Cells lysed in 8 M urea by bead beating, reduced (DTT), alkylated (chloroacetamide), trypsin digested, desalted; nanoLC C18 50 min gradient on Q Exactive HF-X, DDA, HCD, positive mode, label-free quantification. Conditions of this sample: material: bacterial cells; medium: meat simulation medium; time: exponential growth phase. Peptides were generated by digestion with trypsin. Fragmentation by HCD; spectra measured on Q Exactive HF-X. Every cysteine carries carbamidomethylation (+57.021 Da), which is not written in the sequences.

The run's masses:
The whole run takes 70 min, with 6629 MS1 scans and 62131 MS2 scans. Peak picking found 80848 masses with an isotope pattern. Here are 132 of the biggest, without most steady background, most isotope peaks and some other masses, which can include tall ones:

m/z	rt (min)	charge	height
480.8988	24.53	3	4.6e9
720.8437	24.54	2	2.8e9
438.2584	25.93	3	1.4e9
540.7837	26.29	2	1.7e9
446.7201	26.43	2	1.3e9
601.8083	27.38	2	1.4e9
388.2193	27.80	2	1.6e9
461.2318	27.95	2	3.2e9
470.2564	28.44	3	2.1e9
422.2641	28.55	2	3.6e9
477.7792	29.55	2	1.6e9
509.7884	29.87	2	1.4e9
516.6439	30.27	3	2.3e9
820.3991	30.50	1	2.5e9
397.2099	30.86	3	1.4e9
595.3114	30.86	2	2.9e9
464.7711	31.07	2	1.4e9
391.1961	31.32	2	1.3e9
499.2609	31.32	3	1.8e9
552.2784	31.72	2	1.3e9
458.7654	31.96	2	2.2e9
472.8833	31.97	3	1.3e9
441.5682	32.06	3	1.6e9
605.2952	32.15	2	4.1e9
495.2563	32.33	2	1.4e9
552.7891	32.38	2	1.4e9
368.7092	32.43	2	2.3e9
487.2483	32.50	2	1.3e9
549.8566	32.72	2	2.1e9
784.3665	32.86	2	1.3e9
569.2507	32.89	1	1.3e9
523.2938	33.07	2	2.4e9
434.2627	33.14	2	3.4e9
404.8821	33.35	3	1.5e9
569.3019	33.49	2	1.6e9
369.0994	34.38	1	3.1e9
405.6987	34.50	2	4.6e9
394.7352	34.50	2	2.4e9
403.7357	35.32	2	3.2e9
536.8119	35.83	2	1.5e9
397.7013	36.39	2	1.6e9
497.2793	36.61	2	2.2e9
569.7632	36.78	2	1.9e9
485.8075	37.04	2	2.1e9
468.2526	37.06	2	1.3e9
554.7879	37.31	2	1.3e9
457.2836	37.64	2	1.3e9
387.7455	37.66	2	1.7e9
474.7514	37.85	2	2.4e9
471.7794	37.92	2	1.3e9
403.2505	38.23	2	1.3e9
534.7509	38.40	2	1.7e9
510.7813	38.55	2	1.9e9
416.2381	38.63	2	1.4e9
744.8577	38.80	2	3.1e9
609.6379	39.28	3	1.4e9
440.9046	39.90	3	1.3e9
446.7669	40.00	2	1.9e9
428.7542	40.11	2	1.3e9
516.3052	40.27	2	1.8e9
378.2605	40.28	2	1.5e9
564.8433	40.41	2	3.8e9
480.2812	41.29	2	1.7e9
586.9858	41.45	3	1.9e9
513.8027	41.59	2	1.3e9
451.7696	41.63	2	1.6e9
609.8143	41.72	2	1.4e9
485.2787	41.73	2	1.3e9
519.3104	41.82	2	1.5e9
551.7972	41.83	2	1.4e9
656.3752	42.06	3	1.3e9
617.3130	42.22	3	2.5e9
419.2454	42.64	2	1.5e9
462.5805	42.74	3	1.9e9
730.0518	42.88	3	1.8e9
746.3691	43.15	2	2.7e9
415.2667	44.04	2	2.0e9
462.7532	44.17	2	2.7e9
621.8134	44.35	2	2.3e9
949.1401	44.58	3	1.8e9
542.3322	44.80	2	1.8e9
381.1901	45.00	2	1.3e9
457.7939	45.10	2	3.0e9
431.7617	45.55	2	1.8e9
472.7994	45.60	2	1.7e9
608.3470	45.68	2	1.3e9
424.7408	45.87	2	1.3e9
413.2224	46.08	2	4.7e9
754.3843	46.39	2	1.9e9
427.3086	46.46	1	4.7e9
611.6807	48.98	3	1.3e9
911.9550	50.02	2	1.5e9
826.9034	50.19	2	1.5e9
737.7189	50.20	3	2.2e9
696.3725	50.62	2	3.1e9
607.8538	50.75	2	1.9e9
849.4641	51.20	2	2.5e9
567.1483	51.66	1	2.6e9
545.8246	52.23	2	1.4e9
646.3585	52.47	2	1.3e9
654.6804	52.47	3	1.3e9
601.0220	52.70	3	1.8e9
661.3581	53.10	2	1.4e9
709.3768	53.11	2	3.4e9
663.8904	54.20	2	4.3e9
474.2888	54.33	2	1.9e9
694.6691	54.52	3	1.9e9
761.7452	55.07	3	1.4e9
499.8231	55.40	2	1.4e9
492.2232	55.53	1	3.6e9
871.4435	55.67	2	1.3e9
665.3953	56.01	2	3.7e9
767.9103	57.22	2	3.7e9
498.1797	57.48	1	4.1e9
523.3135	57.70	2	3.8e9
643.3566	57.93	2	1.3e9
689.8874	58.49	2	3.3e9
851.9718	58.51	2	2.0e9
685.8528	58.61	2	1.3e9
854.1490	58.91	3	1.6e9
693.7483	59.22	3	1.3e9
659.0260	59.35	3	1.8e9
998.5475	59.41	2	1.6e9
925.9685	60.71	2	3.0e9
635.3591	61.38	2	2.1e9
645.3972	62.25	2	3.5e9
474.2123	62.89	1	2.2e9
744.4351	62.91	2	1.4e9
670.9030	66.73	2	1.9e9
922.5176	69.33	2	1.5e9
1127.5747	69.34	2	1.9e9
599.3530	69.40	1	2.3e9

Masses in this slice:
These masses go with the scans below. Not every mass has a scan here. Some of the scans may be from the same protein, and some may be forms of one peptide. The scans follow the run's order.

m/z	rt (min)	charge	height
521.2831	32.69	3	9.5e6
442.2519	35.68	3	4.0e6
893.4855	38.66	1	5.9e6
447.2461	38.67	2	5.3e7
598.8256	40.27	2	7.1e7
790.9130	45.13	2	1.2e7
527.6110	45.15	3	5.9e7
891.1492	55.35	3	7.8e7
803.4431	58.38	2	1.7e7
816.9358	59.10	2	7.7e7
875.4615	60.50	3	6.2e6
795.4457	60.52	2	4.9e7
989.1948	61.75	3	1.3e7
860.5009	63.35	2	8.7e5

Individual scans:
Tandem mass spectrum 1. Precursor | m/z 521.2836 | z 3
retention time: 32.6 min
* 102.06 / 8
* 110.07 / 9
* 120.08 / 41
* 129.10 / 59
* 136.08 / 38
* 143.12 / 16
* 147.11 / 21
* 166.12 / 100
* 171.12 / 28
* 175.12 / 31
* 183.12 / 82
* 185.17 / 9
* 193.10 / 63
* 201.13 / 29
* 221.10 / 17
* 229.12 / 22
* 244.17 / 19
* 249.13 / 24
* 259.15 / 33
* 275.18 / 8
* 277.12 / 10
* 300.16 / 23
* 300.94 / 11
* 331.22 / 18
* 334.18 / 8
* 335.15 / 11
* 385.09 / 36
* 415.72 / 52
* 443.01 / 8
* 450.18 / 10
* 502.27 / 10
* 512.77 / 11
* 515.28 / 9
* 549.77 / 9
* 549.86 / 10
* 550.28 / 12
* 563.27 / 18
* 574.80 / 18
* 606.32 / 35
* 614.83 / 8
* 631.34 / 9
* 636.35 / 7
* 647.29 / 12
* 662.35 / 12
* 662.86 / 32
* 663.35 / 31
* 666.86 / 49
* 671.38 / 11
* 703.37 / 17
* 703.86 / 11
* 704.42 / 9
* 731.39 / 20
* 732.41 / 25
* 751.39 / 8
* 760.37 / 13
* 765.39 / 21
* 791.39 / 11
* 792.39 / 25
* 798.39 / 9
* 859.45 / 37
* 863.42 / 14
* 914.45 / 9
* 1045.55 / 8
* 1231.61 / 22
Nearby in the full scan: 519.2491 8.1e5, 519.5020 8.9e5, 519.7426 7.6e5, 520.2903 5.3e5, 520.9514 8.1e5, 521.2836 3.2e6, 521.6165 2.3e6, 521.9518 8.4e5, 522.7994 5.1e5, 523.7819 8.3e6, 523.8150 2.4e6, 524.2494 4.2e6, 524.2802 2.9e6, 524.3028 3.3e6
Sequences that fit: no confident match

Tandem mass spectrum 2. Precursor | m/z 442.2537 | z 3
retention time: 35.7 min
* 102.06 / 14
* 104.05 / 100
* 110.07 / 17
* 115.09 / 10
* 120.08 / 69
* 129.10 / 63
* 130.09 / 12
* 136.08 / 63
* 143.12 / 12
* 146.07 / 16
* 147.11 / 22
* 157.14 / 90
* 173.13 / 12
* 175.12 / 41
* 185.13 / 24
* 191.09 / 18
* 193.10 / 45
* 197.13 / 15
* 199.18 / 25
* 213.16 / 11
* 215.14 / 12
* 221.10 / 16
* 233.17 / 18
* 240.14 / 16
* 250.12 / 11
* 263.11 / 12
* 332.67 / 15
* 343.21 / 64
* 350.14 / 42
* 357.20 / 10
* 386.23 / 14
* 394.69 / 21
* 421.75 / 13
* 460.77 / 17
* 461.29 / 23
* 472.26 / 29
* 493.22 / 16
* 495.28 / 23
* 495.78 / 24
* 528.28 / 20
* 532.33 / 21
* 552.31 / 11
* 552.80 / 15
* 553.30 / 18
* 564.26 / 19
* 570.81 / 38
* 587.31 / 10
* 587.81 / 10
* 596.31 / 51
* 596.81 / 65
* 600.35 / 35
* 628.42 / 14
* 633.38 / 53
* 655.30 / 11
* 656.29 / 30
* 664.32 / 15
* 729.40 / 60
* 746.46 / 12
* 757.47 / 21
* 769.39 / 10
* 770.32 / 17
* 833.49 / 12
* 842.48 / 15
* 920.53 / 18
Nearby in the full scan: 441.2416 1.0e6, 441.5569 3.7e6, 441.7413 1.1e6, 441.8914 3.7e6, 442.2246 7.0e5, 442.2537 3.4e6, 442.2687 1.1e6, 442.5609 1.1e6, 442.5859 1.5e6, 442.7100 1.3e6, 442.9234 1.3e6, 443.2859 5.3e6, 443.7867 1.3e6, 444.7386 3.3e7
Sequences that fit:
* ALGYSSITAGTRK (prob. 0.99)
From: Oxidoreductase (RAK27_09915, A0AAW9K2N1)
What each peak is:
* 102.06 / 14 unassigned
* 104.05 / 100 unassigned
* 110.07 / 17 unassigned
* 115.09 / 10 unassigned
* 120.08 / 69 unassigned
* 129.10 / 63 y1-H2O
* 130.09 / 12 y1-NH3
* 136.08 / 63 imm. Y
* 143.12 / 12 unassigned
* 146.07 / 16 unassigned
* 147.11 / 22 y1
* 157.14 / 90 a2
* 173.13 / 12 unassigned
* 175.12 / 41 unassigned
* 185.13 / 24 b2
* 191.09 / 18 unassigned
* 193.10 / 45 unassigned
* 197.13 / 15 unassigned
* 199.18 / 25 unassigned
* 213.16 / 11 unassigned
* 215.14 / 12 unassigned
* 221.10 / 16 unassigned
* 233.17 / 18 unassigned
* 240.14 / 16 unassigned
* 250.12 / 11 unassigned
* 263.11 / 12 unassigned
* 332.67 / 15 unassigned
* 343.21 / 64 unassigned
* 350.14 / 42 unassigned
* 357.20 / 10 unassigned
* 386.23 / 14 unassigned
* 394.69 / 21 unassigned
* 421.75 / 13 unassigned
* 460.77 / 17 y9++
* 461.29 / 23 y4
* 472.26 / 29 unassigned
* 493.22 / 16 unassigned
* 495.28 / 23 unassigned
* 495.78 / 24 unassigned
* 528.28 / 20 unassigned
* 532.33 / 21 y5
* 552.31 / 11 unassigned
* 552.80 / 15 unassigned
* 553.30 / 18 unassigned
* 564.26 / 19 unassigned
* 570.81 / 38 y11++
* 587.31 / 10 unassigned
* 587.81 / 10 unassigned
* 596.31 / 51 unassigned
* 596.81 / 65 unassigned
* 600.35 / 35 unassigned
* 628.42 / 14 unassigned
* 633.38 / 53 y6
* 655.30 / 11 unassigned
* 656.29 / 30 unassigned
* 664.32 / 15 unassigned
* 729.40 / 60 unassigned
* 746.46 / 12 y7
* 757.47 / 21 unassigned
* 769.39 / 10 unassigned
* 770.32 / 17 unassigned
* 833.49 / 12 y8
* 842.48 / 15 unassigned
* 920.53 / 18 y9
Probably mixed in: MSDFIEKEPAR/3 at m/z 441.56, with y1 175.12, y3 343.21, y4 472.26, y5 600.35, y6 729.40, y7 842.48

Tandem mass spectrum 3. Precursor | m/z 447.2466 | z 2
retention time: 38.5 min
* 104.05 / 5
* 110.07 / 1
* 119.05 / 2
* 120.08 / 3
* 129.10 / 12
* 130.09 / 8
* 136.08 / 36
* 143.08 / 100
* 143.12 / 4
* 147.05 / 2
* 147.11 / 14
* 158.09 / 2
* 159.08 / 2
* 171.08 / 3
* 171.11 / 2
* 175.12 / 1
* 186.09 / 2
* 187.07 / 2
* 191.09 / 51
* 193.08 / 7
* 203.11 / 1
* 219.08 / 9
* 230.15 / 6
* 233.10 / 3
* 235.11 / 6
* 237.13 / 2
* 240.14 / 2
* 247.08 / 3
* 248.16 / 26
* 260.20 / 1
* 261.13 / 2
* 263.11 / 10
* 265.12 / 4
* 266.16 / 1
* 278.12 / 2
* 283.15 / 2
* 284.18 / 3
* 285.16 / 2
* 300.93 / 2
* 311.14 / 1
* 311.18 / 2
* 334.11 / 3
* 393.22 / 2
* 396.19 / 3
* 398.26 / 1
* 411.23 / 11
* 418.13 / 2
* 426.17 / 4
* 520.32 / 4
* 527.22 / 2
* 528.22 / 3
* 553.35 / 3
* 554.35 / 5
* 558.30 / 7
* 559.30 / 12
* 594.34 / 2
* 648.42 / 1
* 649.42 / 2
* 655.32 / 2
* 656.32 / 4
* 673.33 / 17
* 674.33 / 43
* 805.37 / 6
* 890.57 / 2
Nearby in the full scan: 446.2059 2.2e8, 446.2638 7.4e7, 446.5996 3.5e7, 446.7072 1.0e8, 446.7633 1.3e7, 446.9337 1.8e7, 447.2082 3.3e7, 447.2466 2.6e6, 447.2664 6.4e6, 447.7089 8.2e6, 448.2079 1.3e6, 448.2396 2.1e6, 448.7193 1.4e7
Sequences that fit:
* DALAFQTK (prob. 0.90)
From: Oxidoreductase (RAK27_09915, A0AAW9K2N1)
What each peak is:
* 104.05 / 5 unassigned
* 110.07 / 1 unassigned
* 119.05 / 2 unassigned
* 120.08 / 3 imm. F
* 129.10 / 12 unassigned
* 130.09 / 8 y1-NH3
* 136.08 / 36 unassigned
* 143.08 / 100 unassigned
* 143.12 / 4 unassigned
* 147.05 / 2 unassigned
* 147.11 / 14 y1
* 158.09 / 2 unassigned
* 159.08 / 2 a2
* 171.08 / 3 unassigned
* 171.11 / 2 unassigned
* 175.12 / 1 unassigned
* 186.09 / 2 unassigned
* 187.07 / 2 b2
* 191.09 / 51 unassigned
* 193.08 / 7 unassigned
* 203.11 / 1 unassigned
* 219.08 / 9 unassigned
* 230.15 / 6 y2-H2O
* 233.10 / 3 unassigned
* 235.11 / 6 unassigned
* 237.13 / 2 unassigned
* 240.14 / 2 unassigned
* 247.08 / 3 unassigned
* 248.16 / 26 y2
* 260.20 / 1 unassigned
* 261.13 / 2 unassigned
* 263.11 / 10 unassigned
* 265.12 / 4 unassigned
* 266.16 / 1 unassigned
* 278.12 / 2 unassigned
* 283.15 / 2 unassigned
* 284.18 / 3 unassigned
* 285.16 / 2 unassigned
* 300.93 / 2 unassigned
* 311.14 / 1 unassigned
* 311.18 / 2 unassigned
* 334.11 / 3 unassigned
* 393.22 / 2 unassigned
* 396.19 / 3 unassigned
* 398.26 / 1 unassigned
* 411.23 / 11 unassigned
* 418.13 / 2 unassigned
* 426.17 / 4 unassigned
* 520.32 / 4 unassigned
* 527.22 / 2 unassigned
* 528.22 / 3 unassigned
* 553.35 / 3 unassigned
* 554.35 / 5 unassigned
* 558.30 / 7 unassigned
* 559.30 / 12 unassigned
* 594.34 / 2 y5
* 648.42 / 1 unassigned
* 649.42 / 2 unassigned
* 655.32 / 2 unassigned
* 656.32 / 4 unassigned
* 673.33 / 17 unassigned
* 674.33 / 43 unassigned
* 805.37 / 6 unassigned
* 890.57 / 2 unassigned

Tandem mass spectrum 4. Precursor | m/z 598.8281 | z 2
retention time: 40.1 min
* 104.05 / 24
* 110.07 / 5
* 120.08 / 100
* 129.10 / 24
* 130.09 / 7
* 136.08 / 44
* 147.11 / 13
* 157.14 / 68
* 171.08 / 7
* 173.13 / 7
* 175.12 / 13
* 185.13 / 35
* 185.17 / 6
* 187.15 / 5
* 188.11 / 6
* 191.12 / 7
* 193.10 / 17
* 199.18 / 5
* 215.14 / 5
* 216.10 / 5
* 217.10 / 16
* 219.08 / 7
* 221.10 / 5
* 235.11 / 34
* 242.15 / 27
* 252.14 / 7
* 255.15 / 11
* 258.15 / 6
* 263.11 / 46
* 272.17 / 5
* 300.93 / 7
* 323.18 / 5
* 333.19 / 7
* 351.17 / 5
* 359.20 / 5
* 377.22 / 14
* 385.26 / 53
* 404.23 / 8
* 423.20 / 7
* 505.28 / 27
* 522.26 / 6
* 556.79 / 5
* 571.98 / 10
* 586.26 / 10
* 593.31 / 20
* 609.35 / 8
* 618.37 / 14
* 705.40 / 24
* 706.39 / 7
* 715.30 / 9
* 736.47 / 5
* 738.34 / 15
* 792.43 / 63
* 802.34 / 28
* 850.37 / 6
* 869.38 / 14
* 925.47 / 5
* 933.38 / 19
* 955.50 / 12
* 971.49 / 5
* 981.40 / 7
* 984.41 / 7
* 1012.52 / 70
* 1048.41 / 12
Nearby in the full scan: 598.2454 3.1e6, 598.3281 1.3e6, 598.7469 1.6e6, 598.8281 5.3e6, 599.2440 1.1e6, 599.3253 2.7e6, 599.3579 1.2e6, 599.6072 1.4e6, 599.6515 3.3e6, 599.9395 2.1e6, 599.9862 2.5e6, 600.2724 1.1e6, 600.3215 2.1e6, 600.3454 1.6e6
Relative to scan 2, the neutral mass is about 128.10 Da lighter. Shared peaks include scan 2's b2. Shifted by that mass: that scan's y4 to 333.19 (y3 here), y5 to 404.23 (y4 here), y6 to 505.28 (y5 here), y7 to 618.37 (y6 here), y8 to 705.40 (y7 here).
Sequences that fit:
* ALGYSSITAGTR (prob. 0.99)
From: Oxidoreductase (RAK27_09915, A0AAW9K2N1)
What each peak is:
* 104.05 / 24 unassigned
* 110.07 / 5 unassigned
* 120.08 / 100 unassigned
* 129.10 / 24 unassigned
* 130.09 / 7 unassigned
* 136.08 / 44 imm. Y
* 147.11 / 13 unassigned
* 157.14 / 68 a2
* 171.08 / 7 unassigned
* 173.13 / 7 unassigned
* 175.12 / 13 y1
* 185.13 / 35 b2
* 185.17 / 6 unassigned
* 187.15 / 5 unassigned
* 188.11 / 6 unassigned
* 191.12 / 7 unassigned
* 193.10 / 17 unassigned
* 199.18 / 5 unassigned
* 215.14 / 5 unassigned
* 216.10 / 5 unassigned
* 217.10 / 16 unassigned
* 219.08 / 7 unassigned
* 221.10 / 5 unassigned
* 235.11 / 34 unassigned
* 242.15 / 27 b3
* 252.14 / 7 unassigned
* 255.15 / 11 unassigned
* 258.15 / 6 unassigned
* 263.11 / 46 unassigned
* 272.17 / 5 unassigned
* 300.93 / 7 unassigned
* 323.18 / 5 unassigned
* 333.19 / 7 y3
* 351.17 / 5 unassigned
* 359.20 / 5 unassigned
* 377.22 / 14 unassigned
* 385.26 / 53 unassigned
* 404.23 / 8 y4
* 423.20 / 7 unassigned
* 505.28 / 27 y5
* 522.26 / 6 unassigned
* 556.79 / 5 unassigned
* 571.98 / 10 unassigned
* 586.26 / 10 unassigned
* 593.31 / 20 unassigned
* 609.35 / 8 unassigned
* 618.37 / 14 y6
* 705.40 / 24 y7
* 706.39 / 7 unassigned
* 715.30 / 9 unassigned
* 736.47 / 5 unassigned
* 738.34 / 15 unassigned
* 792.43 / 63 y8
* 802.34 / 28 unassigned
* 850.37 / 6 unassigned
* 869.38 / 14 unassigned
* 925.47 / 5 unassigned
* 933.38 / 19 unassigned
* 955.50 / 12 y9
* 971.49 / 5 unassigned
* 981.40 / 7 unassigned
* 984.41 / 7 unassigned
* 1012.52 / 70 y10
* 1048.41 / 12 unassigned
Probably mixed in: FDMSEYM[+15.9949]EK/2 at m/z 598.24, with y1 147.11, b2 263.11, y3 423.20, y4 586.26, y6 802.34, y7 933.38, y8 1048.41

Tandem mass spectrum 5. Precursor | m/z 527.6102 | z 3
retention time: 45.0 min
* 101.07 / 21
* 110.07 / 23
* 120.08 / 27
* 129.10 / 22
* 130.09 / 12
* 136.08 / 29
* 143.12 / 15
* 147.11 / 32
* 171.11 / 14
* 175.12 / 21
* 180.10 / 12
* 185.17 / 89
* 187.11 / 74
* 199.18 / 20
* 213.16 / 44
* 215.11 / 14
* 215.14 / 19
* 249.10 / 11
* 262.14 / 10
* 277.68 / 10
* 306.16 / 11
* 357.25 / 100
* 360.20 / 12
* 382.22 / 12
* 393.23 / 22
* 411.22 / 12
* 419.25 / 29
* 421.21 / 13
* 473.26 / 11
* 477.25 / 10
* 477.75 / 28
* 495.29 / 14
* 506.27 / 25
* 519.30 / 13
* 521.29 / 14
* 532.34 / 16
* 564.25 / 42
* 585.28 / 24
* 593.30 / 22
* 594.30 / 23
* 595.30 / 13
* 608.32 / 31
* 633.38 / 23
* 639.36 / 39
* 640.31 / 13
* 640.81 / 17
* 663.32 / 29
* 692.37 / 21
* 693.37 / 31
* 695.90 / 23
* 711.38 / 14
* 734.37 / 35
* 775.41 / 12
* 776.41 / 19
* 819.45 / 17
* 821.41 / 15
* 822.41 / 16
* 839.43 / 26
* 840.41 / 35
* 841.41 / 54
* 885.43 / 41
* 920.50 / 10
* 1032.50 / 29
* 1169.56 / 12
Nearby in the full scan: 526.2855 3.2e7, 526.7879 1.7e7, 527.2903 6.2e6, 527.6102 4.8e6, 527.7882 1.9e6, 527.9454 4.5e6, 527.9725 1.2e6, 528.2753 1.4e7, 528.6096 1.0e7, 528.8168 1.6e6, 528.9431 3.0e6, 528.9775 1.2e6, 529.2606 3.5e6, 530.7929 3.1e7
Sequences that fit:
* LGIQHFGGYSQFAR (prob. 0.99)
From: Oxidoreductase (RAK27_09915, A0AAW9K2N1)
What each peak is:
* 101.07 / 21 imm. Q
* 110.07 / 23 imm. H
* 120.08 / 27 imm. F
* 129.10 / 22 unassigned
* 130.09 / 12 unassigned
* 136.08 / 29 imm. Y
* 143.12 / 15 a2
* 147.11 / 32 unassigned
* 171.11 / 14 b2
* 175.12 / 21 y1
* 180.10 / 12 unassigned
* 185.17 / 89 unassigned
* 187.11 / 74 unassigned
* 199.18 / 20 unassigned
* 213.16 / 44 unassigned
* 215.11 / 14 unassigned
* 215.14 / 19 unassigned
* 249.10 / 11 unassigned
* 262.14 / 10 unassigned
* 277.68 / 10 unassigned
* 306.16 / 11 unassigned
* 357.25 / 100 unassigned
* 360.20 / 12 unassigned
* 382.22 / 12 unassigned
* 393.23 / 22 y3
* 411.22 / 12 unassigned
* 419.25 / 29 unassigned
* 421.21 / 13 unassigned
* 473.26 / 11 unassigned
* 477.25 / 10 unassigned
* 477.75 / 28 unassigned
* 495.29 / 14 unassigned
* 506.27 / 25 unassigned
* 519.30 / 13 unassigned
* 521.29 / 14 y4
* 532.34 / 16 unassigned
* 564.25 / 42 unassigned
* 585.28 / 24 y10++
* 593.30 / 22 unassigned
* 594.30 / 23 unassigned
* 595.30 / 13 unassigned
* 608.32 / 31 y5
* 633.38 / 23 unassigned
* 639.36 / 39 unassigned
* 640.31 / 13 y11-H2O++
* 640.81 / 17 y11-NH3++
* 663.32 / 29 unassigned
* 692.37 / 21 unassigned
* 693.37 / 31 unassigned
* 695.90 / 23 unassigned
* 711.38 / 14 unassigned
* 734.37 / 35 y13++
* 775.41 / 12 unassigned
* 776.41 / 19 unassigned
* 819.45 / 17 unassigned
* 821.41 / 15 unassigned
* 822.41 / 16 unassigned
* 839.43 / 26 unassigned
* 840.41 / 35 unassigned
* 841.41 / 54 unassigned
* 885.43 / 41 y8
* 920.50 / 10 unassigned
* 1032.50 / 29 y9
* 1169.56 / 12 y10
Probably mixed in: VLM[+15.9949]VSPFDK/2 at m/z 526.29, with y1 147.11, b2 213.16, y2 262.14, b3 360.20, y4 506.27, y5 593.30, y6 692.37

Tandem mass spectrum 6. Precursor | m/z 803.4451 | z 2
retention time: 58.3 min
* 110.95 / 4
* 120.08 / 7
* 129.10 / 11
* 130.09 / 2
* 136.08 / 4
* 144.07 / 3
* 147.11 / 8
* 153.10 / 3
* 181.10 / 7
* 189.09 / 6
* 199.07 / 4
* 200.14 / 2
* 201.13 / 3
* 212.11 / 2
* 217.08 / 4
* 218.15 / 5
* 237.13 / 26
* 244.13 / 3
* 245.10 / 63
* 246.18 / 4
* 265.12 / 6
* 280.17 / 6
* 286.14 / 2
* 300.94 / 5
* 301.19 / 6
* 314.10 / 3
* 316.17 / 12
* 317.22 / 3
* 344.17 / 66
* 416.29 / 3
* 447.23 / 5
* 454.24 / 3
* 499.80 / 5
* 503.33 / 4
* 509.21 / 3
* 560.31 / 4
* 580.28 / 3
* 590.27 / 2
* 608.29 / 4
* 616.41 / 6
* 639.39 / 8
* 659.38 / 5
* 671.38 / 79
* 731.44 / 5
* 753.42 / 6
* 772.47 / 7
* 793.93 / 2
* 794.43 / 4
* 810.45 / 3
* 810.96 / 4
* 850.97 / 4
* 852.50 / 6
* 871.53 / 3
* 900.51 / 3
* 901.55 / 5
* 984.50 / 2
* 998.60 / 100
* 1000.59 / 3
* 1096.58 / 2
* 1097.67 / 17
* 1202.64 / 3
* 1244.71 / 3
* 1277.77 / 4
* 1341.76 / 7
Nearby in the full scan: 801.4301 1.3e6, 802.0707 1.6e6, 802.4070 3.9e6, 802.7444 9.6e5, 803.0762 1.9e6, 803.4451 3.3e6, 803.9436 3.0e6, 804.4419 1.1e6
Sequences that fit:
* TYPM[+15.9949]VPGIDLSGIVK (prob. 0.99)
From: Oxidoreductase (RAK27_09915, A0AAW9K2N1)
What each peak is:
* 110.95 / 4 unassigned
* 120.08 / 7 unassigned
* 129.10 / 11 y1-H2O
* 130.09 / 2 y1-NH3
* 136.08 / 4 imm. Y
* 144.07 / 3 unassigned
* 147.11 / 8 y1
* 153.10 / 3 unassigned
* 181.10 / 7 unassigned
* 189.09 / 6 unassigned
* 199.07 / 4 unassigned
* 200.14 / 2 unassigned
* 201.13 / 3 int(LS)
* 212.11 / 2 unassigned
* 217.08 / 4 unassigned
* 218.15 / 5 unassigned
* 237.13 / 26 a2
* 244.13 / 3 unassigned
* 245.10 / 63 int(PM[+15.9949])
* 246.18 / 4 y2
* 265.12 / 6 b2
* 280.17 / 6 unassigned
* 286.14 / 2 int(GID)
* 300.94 / 5 unassigned
* 301.19 / 6 unassigned
* 314.10 / 3 unassigned
* 316.17 / 12 unassigned
* 317.22 / 3 unassigned
* 344.17 / 66 b3-H2O
* 416.29 / 3 y4
* 447.23 / 5 unassigned
* 454.24 / 3 unassigned
* 499.80 / 5 y10++
* 503.33 / 4 y5
* 509.21 / 3 b4
* 560.31 / 4 unassigned
* 580.28 / 3 unassigned
* 590.27 / 2 b5-H2O
* 608.29 / 4 unassigned
* 616.41 / 6 y6
* 639.39 / 8 y13-CH4SO++
* 659.38 / 5 unassigned
* 671.38 / 79 y13++
* 731.44 / 5 y7
* 753.42 / 6 unassigned
* 772.47 / 7 unassigned
* 793.93 / 2 unassigned
* 794.43 / 4 precursor-H2O++
* 810.45 / 3 unassigned
* 810.96 / 4 unassigned
* 850.97 / 4 unassigned
* 852.50 / 6 unassigned
* 871.53 / 3 unassigned
* 900.51 / 3 unassigned
* 901.55 / 5 y9
* 984.50 / 2 unassigned
* 998.60 / 100 y10
* 1000.59 / 3 unassigned
* 1096.58 / 2 unassigned
* 1097.67 / 17 y11
* 1202.64 / 3 unassigned
* 1244.71 / 3 y12
* 1277.77 / 4 unassigned
* 1341.76 / 7 y13

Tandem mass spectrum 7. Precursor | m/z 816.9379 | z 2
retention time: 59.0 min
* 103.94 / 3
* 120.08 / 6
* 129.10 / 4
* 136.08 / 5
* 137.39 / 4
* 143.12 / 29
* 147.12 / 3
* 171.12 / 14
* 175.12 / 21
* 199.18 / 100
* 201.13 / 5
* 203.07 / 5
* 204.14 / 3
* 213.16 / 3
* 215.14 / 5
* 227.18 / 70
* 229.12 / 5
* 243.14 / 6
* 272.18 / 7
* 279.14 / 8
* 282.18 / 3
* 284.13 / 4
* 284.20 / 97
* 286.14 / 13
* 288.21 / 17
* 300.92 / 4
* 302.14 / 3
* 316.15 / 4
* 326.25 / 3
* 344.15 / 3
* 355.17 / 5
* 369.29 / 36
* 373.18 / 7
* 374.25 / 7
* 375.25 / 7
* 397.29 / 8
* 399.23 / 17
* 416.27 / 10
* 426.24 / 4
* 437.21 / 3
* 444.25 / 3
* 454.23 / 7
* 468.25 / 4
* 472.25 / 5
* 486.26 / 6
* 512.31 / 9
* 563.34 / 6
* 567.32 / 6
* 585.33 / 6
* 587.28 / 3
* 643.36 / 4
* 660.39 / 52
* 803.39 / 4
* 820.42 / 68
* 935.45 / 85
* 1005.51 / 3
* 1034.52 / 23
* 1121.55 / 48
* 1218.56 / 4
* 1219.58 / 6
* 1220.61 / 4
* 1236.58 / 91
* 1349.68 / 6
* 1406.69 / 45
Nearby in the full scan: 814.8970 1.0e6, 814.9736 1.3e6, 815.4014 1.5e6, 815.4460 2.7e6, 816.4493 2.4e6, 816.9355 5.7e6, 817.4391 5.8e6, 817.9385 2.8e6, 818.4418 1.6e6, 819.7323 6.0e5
Sequences that fit:
* LLGIDSVDCPFQLR (prob. 0.99)
From: Oxidoreductase (RAK27_09915, A0AAW9K2N1)
What each peak is:
* 103.94 / 3 unassigned
* 120.08 / 6 imm. F
* 129.10 / 4 unassigned
* 136.08 / 5 unassigned
* 137.39 / 4 unassigned
* 143.12 / 29 int(LG-CO)
* 147.12 / 3 unassigned
* 171.12 / 14 int(LG)
* 175.12 / 21 y1
* 199.18 / 100 a2
* 201.13 / 5 int(ID-CO)
* 203.07 / 5 int(DS)
* 204.14 / 3 unassigned
* 213.16 / 3 unassigned
* 215.14 / 5 unassigned
* 227.18 / 70 b2
* 229.12 / 5 int(ID)
* 243.14 / 6 unassigned
* 272.18 / 7 unassigned
* 279.14 / 8 unassigned
* 282.18 / 3 unassigned
* 284.13 / 4 int(DSV-H2O)
* 284.20 / 97 b3
* 286.14 / 13 int(GID)
* 288.21 / 17 y2
* 300.92 / 4 unassigned
* 302.14 / 3 int(DSV)
* 316.15 / 4 int(IDS)
* 326.25 / 3 unassigned
* 344.15 / 3 unassigned
* 355.17 / 5 unassigned
* 369.29 / 36 a4
* 373.18 / 7 int(GIDS)
* 374.25 / 7 unassigned
* 375.25 / 7 unassigned
* 397.29 / 8 b4
* 399.23 / 17 int(LGID)
* 416.27 / 10 y3
* 426.24 / 4 unassigned
* 437.21 / 3 unassigned
* 444.25 / 3 unassigned
* 454.23 / 7 unassigned
* 468.25 / 4 unassigned
* 472.25 / 5 unassigned
* 486.26 / 6 unassigned
* 512.31 / 9 b5
* 563.34 / 6 y4
* 567.32 / 6 unassigned
* 585.33 / 6 unassigned
* 587.28 / 3 unassigned
* 643.36 / 4 y5-NH3
* 660.39 / 52 y5
* 803.39 / 4 y6-NH3
* 820.42 / 68 y6
* 935.45 / 85 y7
* 1005.51 / 3 unassigned
* 1034.52 / 23 y8
* 1121.55 / 48 y9
* 1218.56 / 4 y10-H2O
* 1219.58 / 6 unassigned
* 1220.61 / 4 unassigned
* 1236.58 / 91 y10
* 1349.68 / 6 y11
* 1406.69 / 45 y12

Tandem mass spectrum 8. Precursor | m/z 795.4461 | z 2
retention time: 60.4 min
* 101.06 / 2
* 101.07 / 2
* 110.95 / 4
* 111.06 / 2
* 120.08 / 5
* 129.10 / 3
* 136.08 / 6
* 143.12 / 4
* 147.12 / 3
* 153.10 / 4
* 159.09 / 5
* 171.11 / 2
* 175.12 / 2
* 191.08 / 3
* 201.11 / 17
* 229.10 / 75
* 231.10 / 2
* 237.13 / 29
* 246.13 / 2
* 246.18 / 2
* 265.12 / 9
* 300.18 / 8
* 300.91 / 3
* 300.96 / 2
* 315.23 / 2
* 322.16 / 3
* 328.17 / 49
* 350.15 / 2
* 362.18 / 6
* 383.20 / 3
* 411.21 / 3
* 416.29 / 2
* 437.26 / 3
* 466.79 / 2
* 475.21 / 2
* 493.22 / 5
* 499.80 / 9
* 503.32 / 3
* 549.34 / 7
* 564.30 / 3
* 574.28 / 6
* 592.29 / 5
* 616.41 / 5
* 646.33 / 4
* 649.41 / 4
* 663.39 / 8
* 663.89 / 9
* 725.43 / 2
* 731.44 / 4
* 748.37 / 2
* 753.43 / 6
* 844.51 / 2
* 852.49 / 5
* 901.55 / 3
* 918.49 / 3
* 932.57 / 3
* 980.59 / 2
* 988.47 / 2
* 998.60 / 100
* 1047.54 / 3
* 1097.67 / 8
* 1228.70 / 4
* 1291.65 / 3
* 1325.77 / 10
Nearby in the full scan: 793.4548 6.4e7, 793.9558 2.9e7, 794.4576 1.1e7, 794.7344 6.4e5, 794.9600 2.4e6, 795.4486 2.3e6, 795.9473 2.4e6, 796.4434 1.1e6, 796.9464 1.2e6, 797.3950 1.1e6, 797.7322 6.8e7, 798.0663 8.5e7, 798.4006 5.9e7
Compared with scan 6, this peptide measures about 16.00 Da lighter. Shared peaks include scan 6's y4, y5, y6, y7, y9, y10, y10++ and y11. Moved by the same mass, divided by the ion's charge: scan 6's b4 to 493.22, y12 to 1228.70, y13 to 1325.77, y13++ to 663.39.
Sequences that fit:
* TYPMVPGIDLSGIVK (prob. 0.99)
From: Oxidoreductase (RAK27_09915, A0AAW9K2N1)
What each peak is:
* 101.06 / 2 unassigned
* 101.07 / 2 unassigned
* 110.95 / 4 unassigned
* 111.06 / 2 unassigned
* 120.08 / 5 unassigned
* 129.10 / 3 y1-H2O
* 136.08 / 6 imm. Y
* 143.12 / 4 int(GI-CO)
* 147.12 / 3 y1
* 153.10 / 4 unassigned
* 159.09 / 5 unassigned
* 171.11 / 2 int(GI)
* 175.12 / 2 unassigned
* 191.08 / 3 unassigned
* 201.11 / 17 int(PM-CO)
* 229.10 / 75 int(PM)
* 231.10 / 2 unassigned
* 237.13 / 29 a2
* 246.13 / 2 unassigned
* 246.18 / 2 y2
* 265.12 / 9 b2
* 300.18 / 8 unassigned
* 300.91 / 3 unassigned
* 300.96 / 2 unassigned
* 315.23 / 2 unassigned
* 322.16 / 3 unassigned
* 328.17 / 49 int(PMV)
* 350.15 / 2 unassigned
* 362.18 / 6 b3
* 383.20 / 3 int(PGID)
* 411.21 / 3 unassigned
* 416.29 / 2 y4
* 437.26 / 3 unassigned
* 466.79 / 2 unassigned
* 475.21 / 2 b4-H2O
* 493.22 / 5 b4
* 499.80 / 9 y10++
* 503.32 / 3 y5
* 549.34 / 7 y11++
* 564.30 / 3 a5
* 574.28 / 6 b5-H2O
* 592.29 / 5 b5
* 616.41 / 5 y6
* 646.33 / 4 unassigned
* 649.41 / 4 unassigned
* 663.39 / 8 y13++
* 663.89 / 9 y13++ isotope
* 725.43 / 2 unassigned
* 731.44 / 4 y7
* 748.37 / 2 unassigned
* 753.43 / 6 unassigned
* 844.51 / 2 unassigned
* 852.49 / 5 unassigned
* 901.55 / 3 y9
* 918.49 / 3 unassigned
* 932.57 / 3 unassigned
* 980.59 / 2 y10-H2O
* 988.47 / 2 unassigned
* 998.60 / 100 y10
* 1047.54 / 3 unassigned
* 1097.67 / 8 y11
* 1228.70 / 4 y12
* 1291.65 / 3 unassigned
* 1325.77 / 10 y13

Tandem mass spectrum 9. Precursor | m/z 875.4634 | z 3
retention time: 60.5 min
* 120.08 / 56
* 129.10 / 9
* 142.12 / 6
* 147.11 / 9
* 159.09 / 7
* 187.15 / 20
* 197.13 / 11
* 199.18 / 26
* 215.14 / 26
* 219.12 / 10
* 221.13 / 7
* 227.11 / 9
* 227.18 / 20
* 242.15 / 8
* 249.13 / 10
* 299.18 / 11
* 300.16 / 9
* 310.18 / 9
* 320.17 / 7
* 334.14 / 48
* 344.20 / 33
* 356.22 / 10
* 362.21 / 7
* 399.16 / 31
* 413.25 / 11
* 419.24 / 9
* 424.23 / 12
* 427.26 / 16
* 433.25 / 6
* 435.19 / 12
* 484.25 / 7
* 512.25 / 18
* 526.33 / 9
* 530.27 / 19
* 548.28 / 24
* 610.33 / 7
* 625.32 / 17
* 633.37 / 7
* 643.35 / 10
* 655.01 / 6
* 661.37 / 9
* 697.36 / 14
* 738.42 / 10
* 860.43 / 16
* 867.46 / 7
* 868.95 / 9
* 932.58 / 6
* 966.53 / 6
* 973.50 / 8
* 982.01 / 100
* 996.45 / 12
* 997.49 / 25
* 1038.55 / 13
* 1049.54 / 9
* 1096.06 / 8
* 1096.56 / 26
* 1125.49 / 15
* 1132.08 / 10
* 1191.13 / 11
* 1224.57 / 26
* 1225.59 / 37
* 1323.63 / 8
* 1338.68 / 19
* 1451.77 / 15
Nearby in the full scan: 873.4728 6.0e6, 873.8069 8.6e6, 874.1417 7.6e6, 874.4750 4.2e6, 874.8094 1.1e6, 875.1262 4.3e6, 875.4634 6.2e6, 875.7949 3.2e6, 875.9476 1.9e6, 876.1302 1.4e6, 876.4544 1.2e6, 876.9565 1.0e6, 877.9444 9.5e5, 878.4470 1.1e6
Sequences that fit:
* LTFADLPEGDILIEVHYSSVNYK as its M+1 isotope (prob. 0.99)
From: Oxidoreductase (RAK27_09915, A0AAW9K2N1)
What each peak is:
* 120.08 / 56 imm. F
* 129.10 / 9 y1-H2O
* 142.12 / 6 unassigned
* 147.11 / 9 y1
* 159.09 / 7 unassigned
* 187.15 / 20 a2
* 197.13 / 11 b2-H2O
* 199.18 / 26 int(IL-CO)
* 215.14 / 26 b2
* 219.12 / 10 int(FA)
* 221.13 / 7 int(TF-CO)
* 227.11 / 9 int(PE)
* 227.18 / 20 int(IL)
* 242.15 / 8 unassigned
* 249.13 / 10 int(TF)
* 299.18 / 11 unassigned
* 300.16 / 9 unassigned
* 310.18 / 9 y2
* 320.17 / 7 int(TFA)
* 334.14 / 48 int(FAD)
* 344.20 / 33 b3-H2O
* 356.22 / 10 int(LIE)
* 362.21 / 7 b3
* 399.16 / 31 int(PEGD)
* 413.25 / 11 unassigned
* 419.24 / 9 unassigned
* 424.23 / 12 y3
* 427.26 / 16 unassigned
* 433.25 / 6 b4
* 435.19 / 12 int(TFAD)
* 484.25 / 7 unassigned
* 512.25 / 18 unassigned
* 526.33 / 9 unassigned
* 530.27 / 19 b5-H2O
* 548.28 / 24 b5
* 610.33 / 7 y5
* 625.32 / 17 int(PEGDIL)
* 633.37 / 7 a6
* 643.35 / 10 b6-H2O
* 655.01 / 6 unassigned
* 661.37 / 9 b6
* 697.36 / 14 y6
* 738.42 / 10 unassigned
* 860.43 / 16 y7
* 867.46 / 7 unassigned
* 868.95 / 9 y15++
* 932.58 / 6 unassigned
* 966.53 / 6 unassigned
* 973.50 / 8 y17-NH3++
* 982.01 / 100 y17++
* 996.45 / 12 unassigned
* 997.49 / 25 y8
* 1038.55 / 13 y18++
* 1049.54 / 9 unassigned
* 1096.06 / 8 y19++
* 1096.56 / 26 y9
* 1125.49 / 15 unassigned
* 1132.08 / 10 unassigned
* 1191.13 / 11 unassigned
* 1224.57 / 26 unassigned
* 1225.59 / 37 y10
* 1323.63 / 8 unassigned
* 1338.68 / 19 y11
* 1451.77 / 15 y12

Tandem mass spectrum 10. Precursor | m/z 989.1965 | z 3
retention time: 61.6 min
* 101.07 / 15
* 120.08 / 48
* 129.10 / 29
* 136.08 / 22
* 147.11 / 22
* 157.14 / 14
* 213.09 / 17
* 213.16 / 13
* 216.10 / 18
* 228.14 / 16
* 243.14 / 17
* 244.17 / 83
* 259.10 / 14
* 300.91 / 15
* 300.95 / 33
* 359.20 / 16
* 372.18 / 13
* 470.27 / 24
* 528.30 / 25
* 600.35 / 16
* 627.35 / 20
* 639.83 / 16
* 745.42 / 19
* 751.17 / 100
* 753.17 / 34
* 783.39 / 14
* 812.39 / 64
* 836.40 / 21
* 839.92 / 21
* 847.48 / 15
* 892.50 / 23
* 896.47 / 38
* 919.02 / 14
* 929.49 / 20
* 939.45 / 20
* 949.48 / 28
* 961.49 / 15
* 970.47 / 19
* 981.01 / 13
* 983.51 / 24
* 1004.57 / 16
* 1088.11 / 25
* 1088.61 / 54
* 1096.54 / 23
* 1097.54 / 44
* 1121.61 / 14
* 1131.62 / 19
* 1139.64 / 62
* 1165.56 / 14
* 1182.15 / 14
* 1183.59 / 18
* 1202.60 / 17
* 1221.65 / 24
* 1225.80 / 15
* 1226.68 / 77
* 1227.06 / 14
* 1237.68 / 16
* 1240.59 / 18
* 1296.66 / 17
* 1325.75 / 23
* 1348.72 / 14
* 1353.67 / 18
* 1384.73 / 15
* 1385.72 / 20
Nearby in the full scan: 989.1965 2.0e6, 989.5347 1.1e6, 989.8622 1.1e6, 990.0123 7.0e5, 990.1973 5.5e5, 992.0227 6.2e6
Sequences that fit:
* KQTESDFLFSIGASQVSPLSEIQLDPK as its M+1 isotope (prob. 0.90)
From: Oxidoreductase (RAK27_09915, A0AAW9K2N1)
What each peak is:
* 101.07 / 15 imm. Q
* 120.08 / 48 imm. F
* 129.10 / 29 y1-H2O
* 136.08 / 22 unassigned
* 147.11 / 22 y1
* 157.14 / 14 unassigned
* 213.09 / 17 unassigned
* 213.16 / 13 unassigned
* 216.10 / 18 int(GAS)
* 228.14 / 16 unassigned
* 243.14 / 17 unassigned
* 244.17 / 83 y2
* 259.10 / 14 unassigned
* 300.91 / 15 unassigned
* 300.95 / 33 unassigned
* 359.20 / 16 y3
* 372.18 / 13 unassigned
* 470.27 / 24 int(IQLD)
* 528.30 / 25 unassigned
* 600.35 / 16 y5
* 627.35 / 20 unassigned
* 639.83 / 16 b11-H2O++
* 745.42 / 19 unassigned
* 751.17 / 100 unassigned
* 753.17 / 34 unassigned
* 783.39 / 14 unassigned
* 812.39 / 64 unassigned
* 836.40 / 21 b7
* 839.92 / 21 unassigned
* 847.48 / 15 unassigned
* 892.50 / 23 unassigned
* 896.47 / 38 unassigned
* 919.02 / 14 unassigned
* 929.49 / 20 y8
* 939.45 / 20 unassigned
* 949.48 / 28 b8
* 961.49 / 15 unassigned
* 970.47 / 19 unassigned
* 981.01 / 13 unassigned
* 983.51 / 24 unassigned
* 1004.57 / 16 unassigned
* 1088.11 / 25 unassigned
* 1088.61 / 54 unassigned
* 1096.54 / 23 b9
* 1097.54 / 44 b9 isotope
* 1121.61 / 14 unassigned
* 1131.62 / 19 unassigned
* 1139.64 / 62 y10
* 1165.56 / 14 b10-H2O
* 1182.15 / 14 unassigned
* 1183.59 / 18 b10
* 1202.60 / 17 unassigned
* 1221.65 / 24 unassigned
* 1225.80 / 15 unassigned
* 1226.68 / 77 y11
* 1227.06 / 14 unassigned
* 1237.68 / 16 unassigned
* 1240.59 / 18 unassigned
* 1296.66 / 17 b11
* 1325.75 / 23 y12
* 1348.72 / 14 unassigned
* 1353.67 / 18 b12
* 1384.73 / 15 unassigned
* 1385.72 / 20 unassigned

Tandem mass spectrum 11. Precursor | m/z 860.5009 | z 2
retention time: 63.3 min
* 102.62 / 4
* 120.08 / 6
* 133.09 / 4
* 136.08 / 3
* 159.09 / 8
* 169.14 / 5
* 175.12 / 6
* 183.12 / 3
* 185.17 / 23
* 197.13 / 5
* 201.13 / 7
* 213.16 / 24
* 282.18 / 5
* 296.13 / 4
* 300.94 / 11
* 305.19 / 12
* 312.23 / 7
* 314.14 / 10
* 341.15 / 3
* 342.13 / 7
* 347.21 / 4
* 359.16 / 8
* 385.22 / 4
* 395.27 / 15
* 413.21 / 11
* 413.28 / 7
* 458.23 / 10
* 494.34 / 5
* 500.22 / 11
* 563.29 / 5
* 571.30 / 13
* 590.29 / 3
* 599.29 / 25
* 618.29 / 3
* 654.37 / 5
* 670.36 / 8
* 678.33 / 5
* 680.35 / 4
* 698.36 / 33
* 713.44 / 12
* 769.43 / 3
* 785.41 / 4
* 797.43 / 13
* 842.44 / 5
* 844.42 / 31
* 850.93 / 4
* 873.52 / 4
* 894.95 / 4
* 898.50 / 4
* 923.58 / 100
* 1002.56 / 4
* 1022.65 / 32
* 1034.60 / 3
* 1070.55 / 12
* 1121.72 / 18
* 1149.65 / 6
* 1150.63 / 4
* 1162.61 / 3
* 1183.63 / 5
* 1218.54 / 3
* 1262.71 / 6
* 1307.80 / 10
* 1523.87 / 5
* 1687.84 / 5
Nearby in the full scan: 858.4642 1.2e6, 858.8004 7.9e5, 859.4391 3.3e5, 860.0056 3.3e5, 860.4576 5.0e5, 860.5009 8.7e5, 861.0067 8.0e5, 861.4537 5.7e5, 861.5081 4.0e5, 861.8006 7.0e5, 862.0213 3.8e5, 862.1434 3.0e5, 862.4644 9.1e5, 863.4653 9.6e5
Sequences that fit:
* VPSEWVVPLPAGLSLR (prob. 0.90)
From: Oxidoreductase (RAK27_09915, A0AAW9K2N1)
What each peak is:
* 102.62 / 4 unassigned
* 120.08 / 6 unassigned
* 133.09 / 4 unassigned
* 136.08 / 3 unassigned
* 159.09 / 8 imm. W
* 169.14 / 5 a2
* 175.12 / 6 y1
* 183.12 / 3 int(LS-H2O)
* 185.17 / 23 unassigned
* 197.13 / 5 b2
* 201.13 / 7 int(LS)
* 213.16 / 24 unassigned
* 282.18 / 5 int(LPA)
* 296.13 / 4 int(PSE-H2O)
* 300.94 / 11 unassigned
* 305.19 / 12 unassigned
* 312.23 / 7 unassigned
* 314.14 / 10 int(PSE)
* 341.15 / 3 unassigned
* 342.13 / 7 unassigned
* 347.21 / 4 unassigned
* 359.16 / 8 unassigned
* 385.22 / 4 unassigned
* 395.27 / 15 unassigned
* 413.21 / 11 b4
* 413.28 / 7 unassigned
* 458.23 / 10 unassigned
* 494.34 / 5 unassigned
* 500.22 / 11 int(PSEW)
* 563.29 / 5 unassigned
* 571.30 / 13 a5
* 590.29 / 3 unassigned
* 599.29 / 25 b5
* 618.29 / 3 unassigned
* 654.37 / 5 unassigned
* 670.36 / 8 a6
* 678.33 / 5 unassigned
* 680.35 / 4 b6-H2O
* 698.36 / 33 b6
* 713.44 / 12 y7
* 769.43 / 3 unassigned
* 785.41 / 4 unassigned
* 797.43 / 13 b7
* 842.44 / 5 unassigned
* 844.42 / 31 unassigned
* 850.93 / 4 unassigned
* 873.52 / 4 unassigned
* 894.95 / 4 unassigned
* 898.50 / 4 unassigned
* 923.58 / 100 y9
* 1002.56 / 4 unassigned
* 1022.65 / 32 y10
* 1034.60 / 3 unassigned
* 1070.55 / 12 unassigned
* 1121.72 / 18 y11
* 1149.65 / 6 unassigned
* 1150.63 / 4 unassigned
* 1162.61 / 3 unassigned
* 1183.63 / 5 unassigned
* 1218.54 / 3 unassigned
* 1262.71 / 6 unassigned
* 1307.80 / 10 y12
* 1523.87 / 5 y14
* 1687.84 / 5 unassigned

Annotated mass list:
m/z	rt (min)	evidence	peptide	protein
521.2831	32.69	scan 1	not assigned	-
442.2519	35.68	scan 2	ALGYSSITAGTRK	Oxidoreductase (A0AAW9K2N1)
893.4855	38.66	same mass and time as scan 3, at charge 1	DALAFQTK	Oxidoreductase (A0AAW9K2N1)
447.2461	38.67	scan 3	DALAFQTK	Oxidoreductase (A0AAW9K2N1)
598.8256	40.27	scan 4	ALGYSSITAGTR	Oxidoreductase (A0AAW9K2N1)
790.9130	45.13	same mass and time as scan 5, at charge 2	LGIQHFGGYSQFAR	Oxidoreductase (A0AAW9K2N1)
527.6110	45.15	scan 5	LGIQHFGGYSQFAR	Oxidoreductase (A0AAW9K2N1)
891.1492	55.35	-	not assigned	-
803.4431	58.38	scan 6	TYPM[+15.9949]VPGIDLSGIVK	Oxidoreductase (A0AAW9K2N1)
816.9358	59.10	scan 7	LLGIDSVDCPFQLR	Oxidoreductase (A0AAW9K2N1)
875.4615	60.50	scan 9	LTFADLPEGDILIEVHYSSVNYK as its M+1 isotope	Oxidoreductase (A0AAW9K2N1)
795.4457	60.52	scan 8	TYPMVPGIDLSGIVK	Oxidoreductase (A0AAW9K2N1)
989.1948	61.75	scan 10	KQTESDFLFSIGASQVSPLSEIQLDPK as its M+1 isotope	Oxidoreductase (A0AAW9K2N1)
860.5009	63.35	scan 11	VPSEWVVPLPAGLSLR	Oxidoreductase (A0AAW9K2N1)

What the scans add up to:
- Scans 2, 3, 4, 5, 6, 7, 8, 9, 10 and 11: 9 peptides of Oxidoreductase (RAK27_09915, A0AAW9K2N1). These scans cover residues 24-54, 60-74, 94-123, 173-211 and 269-282 of its 332 residues.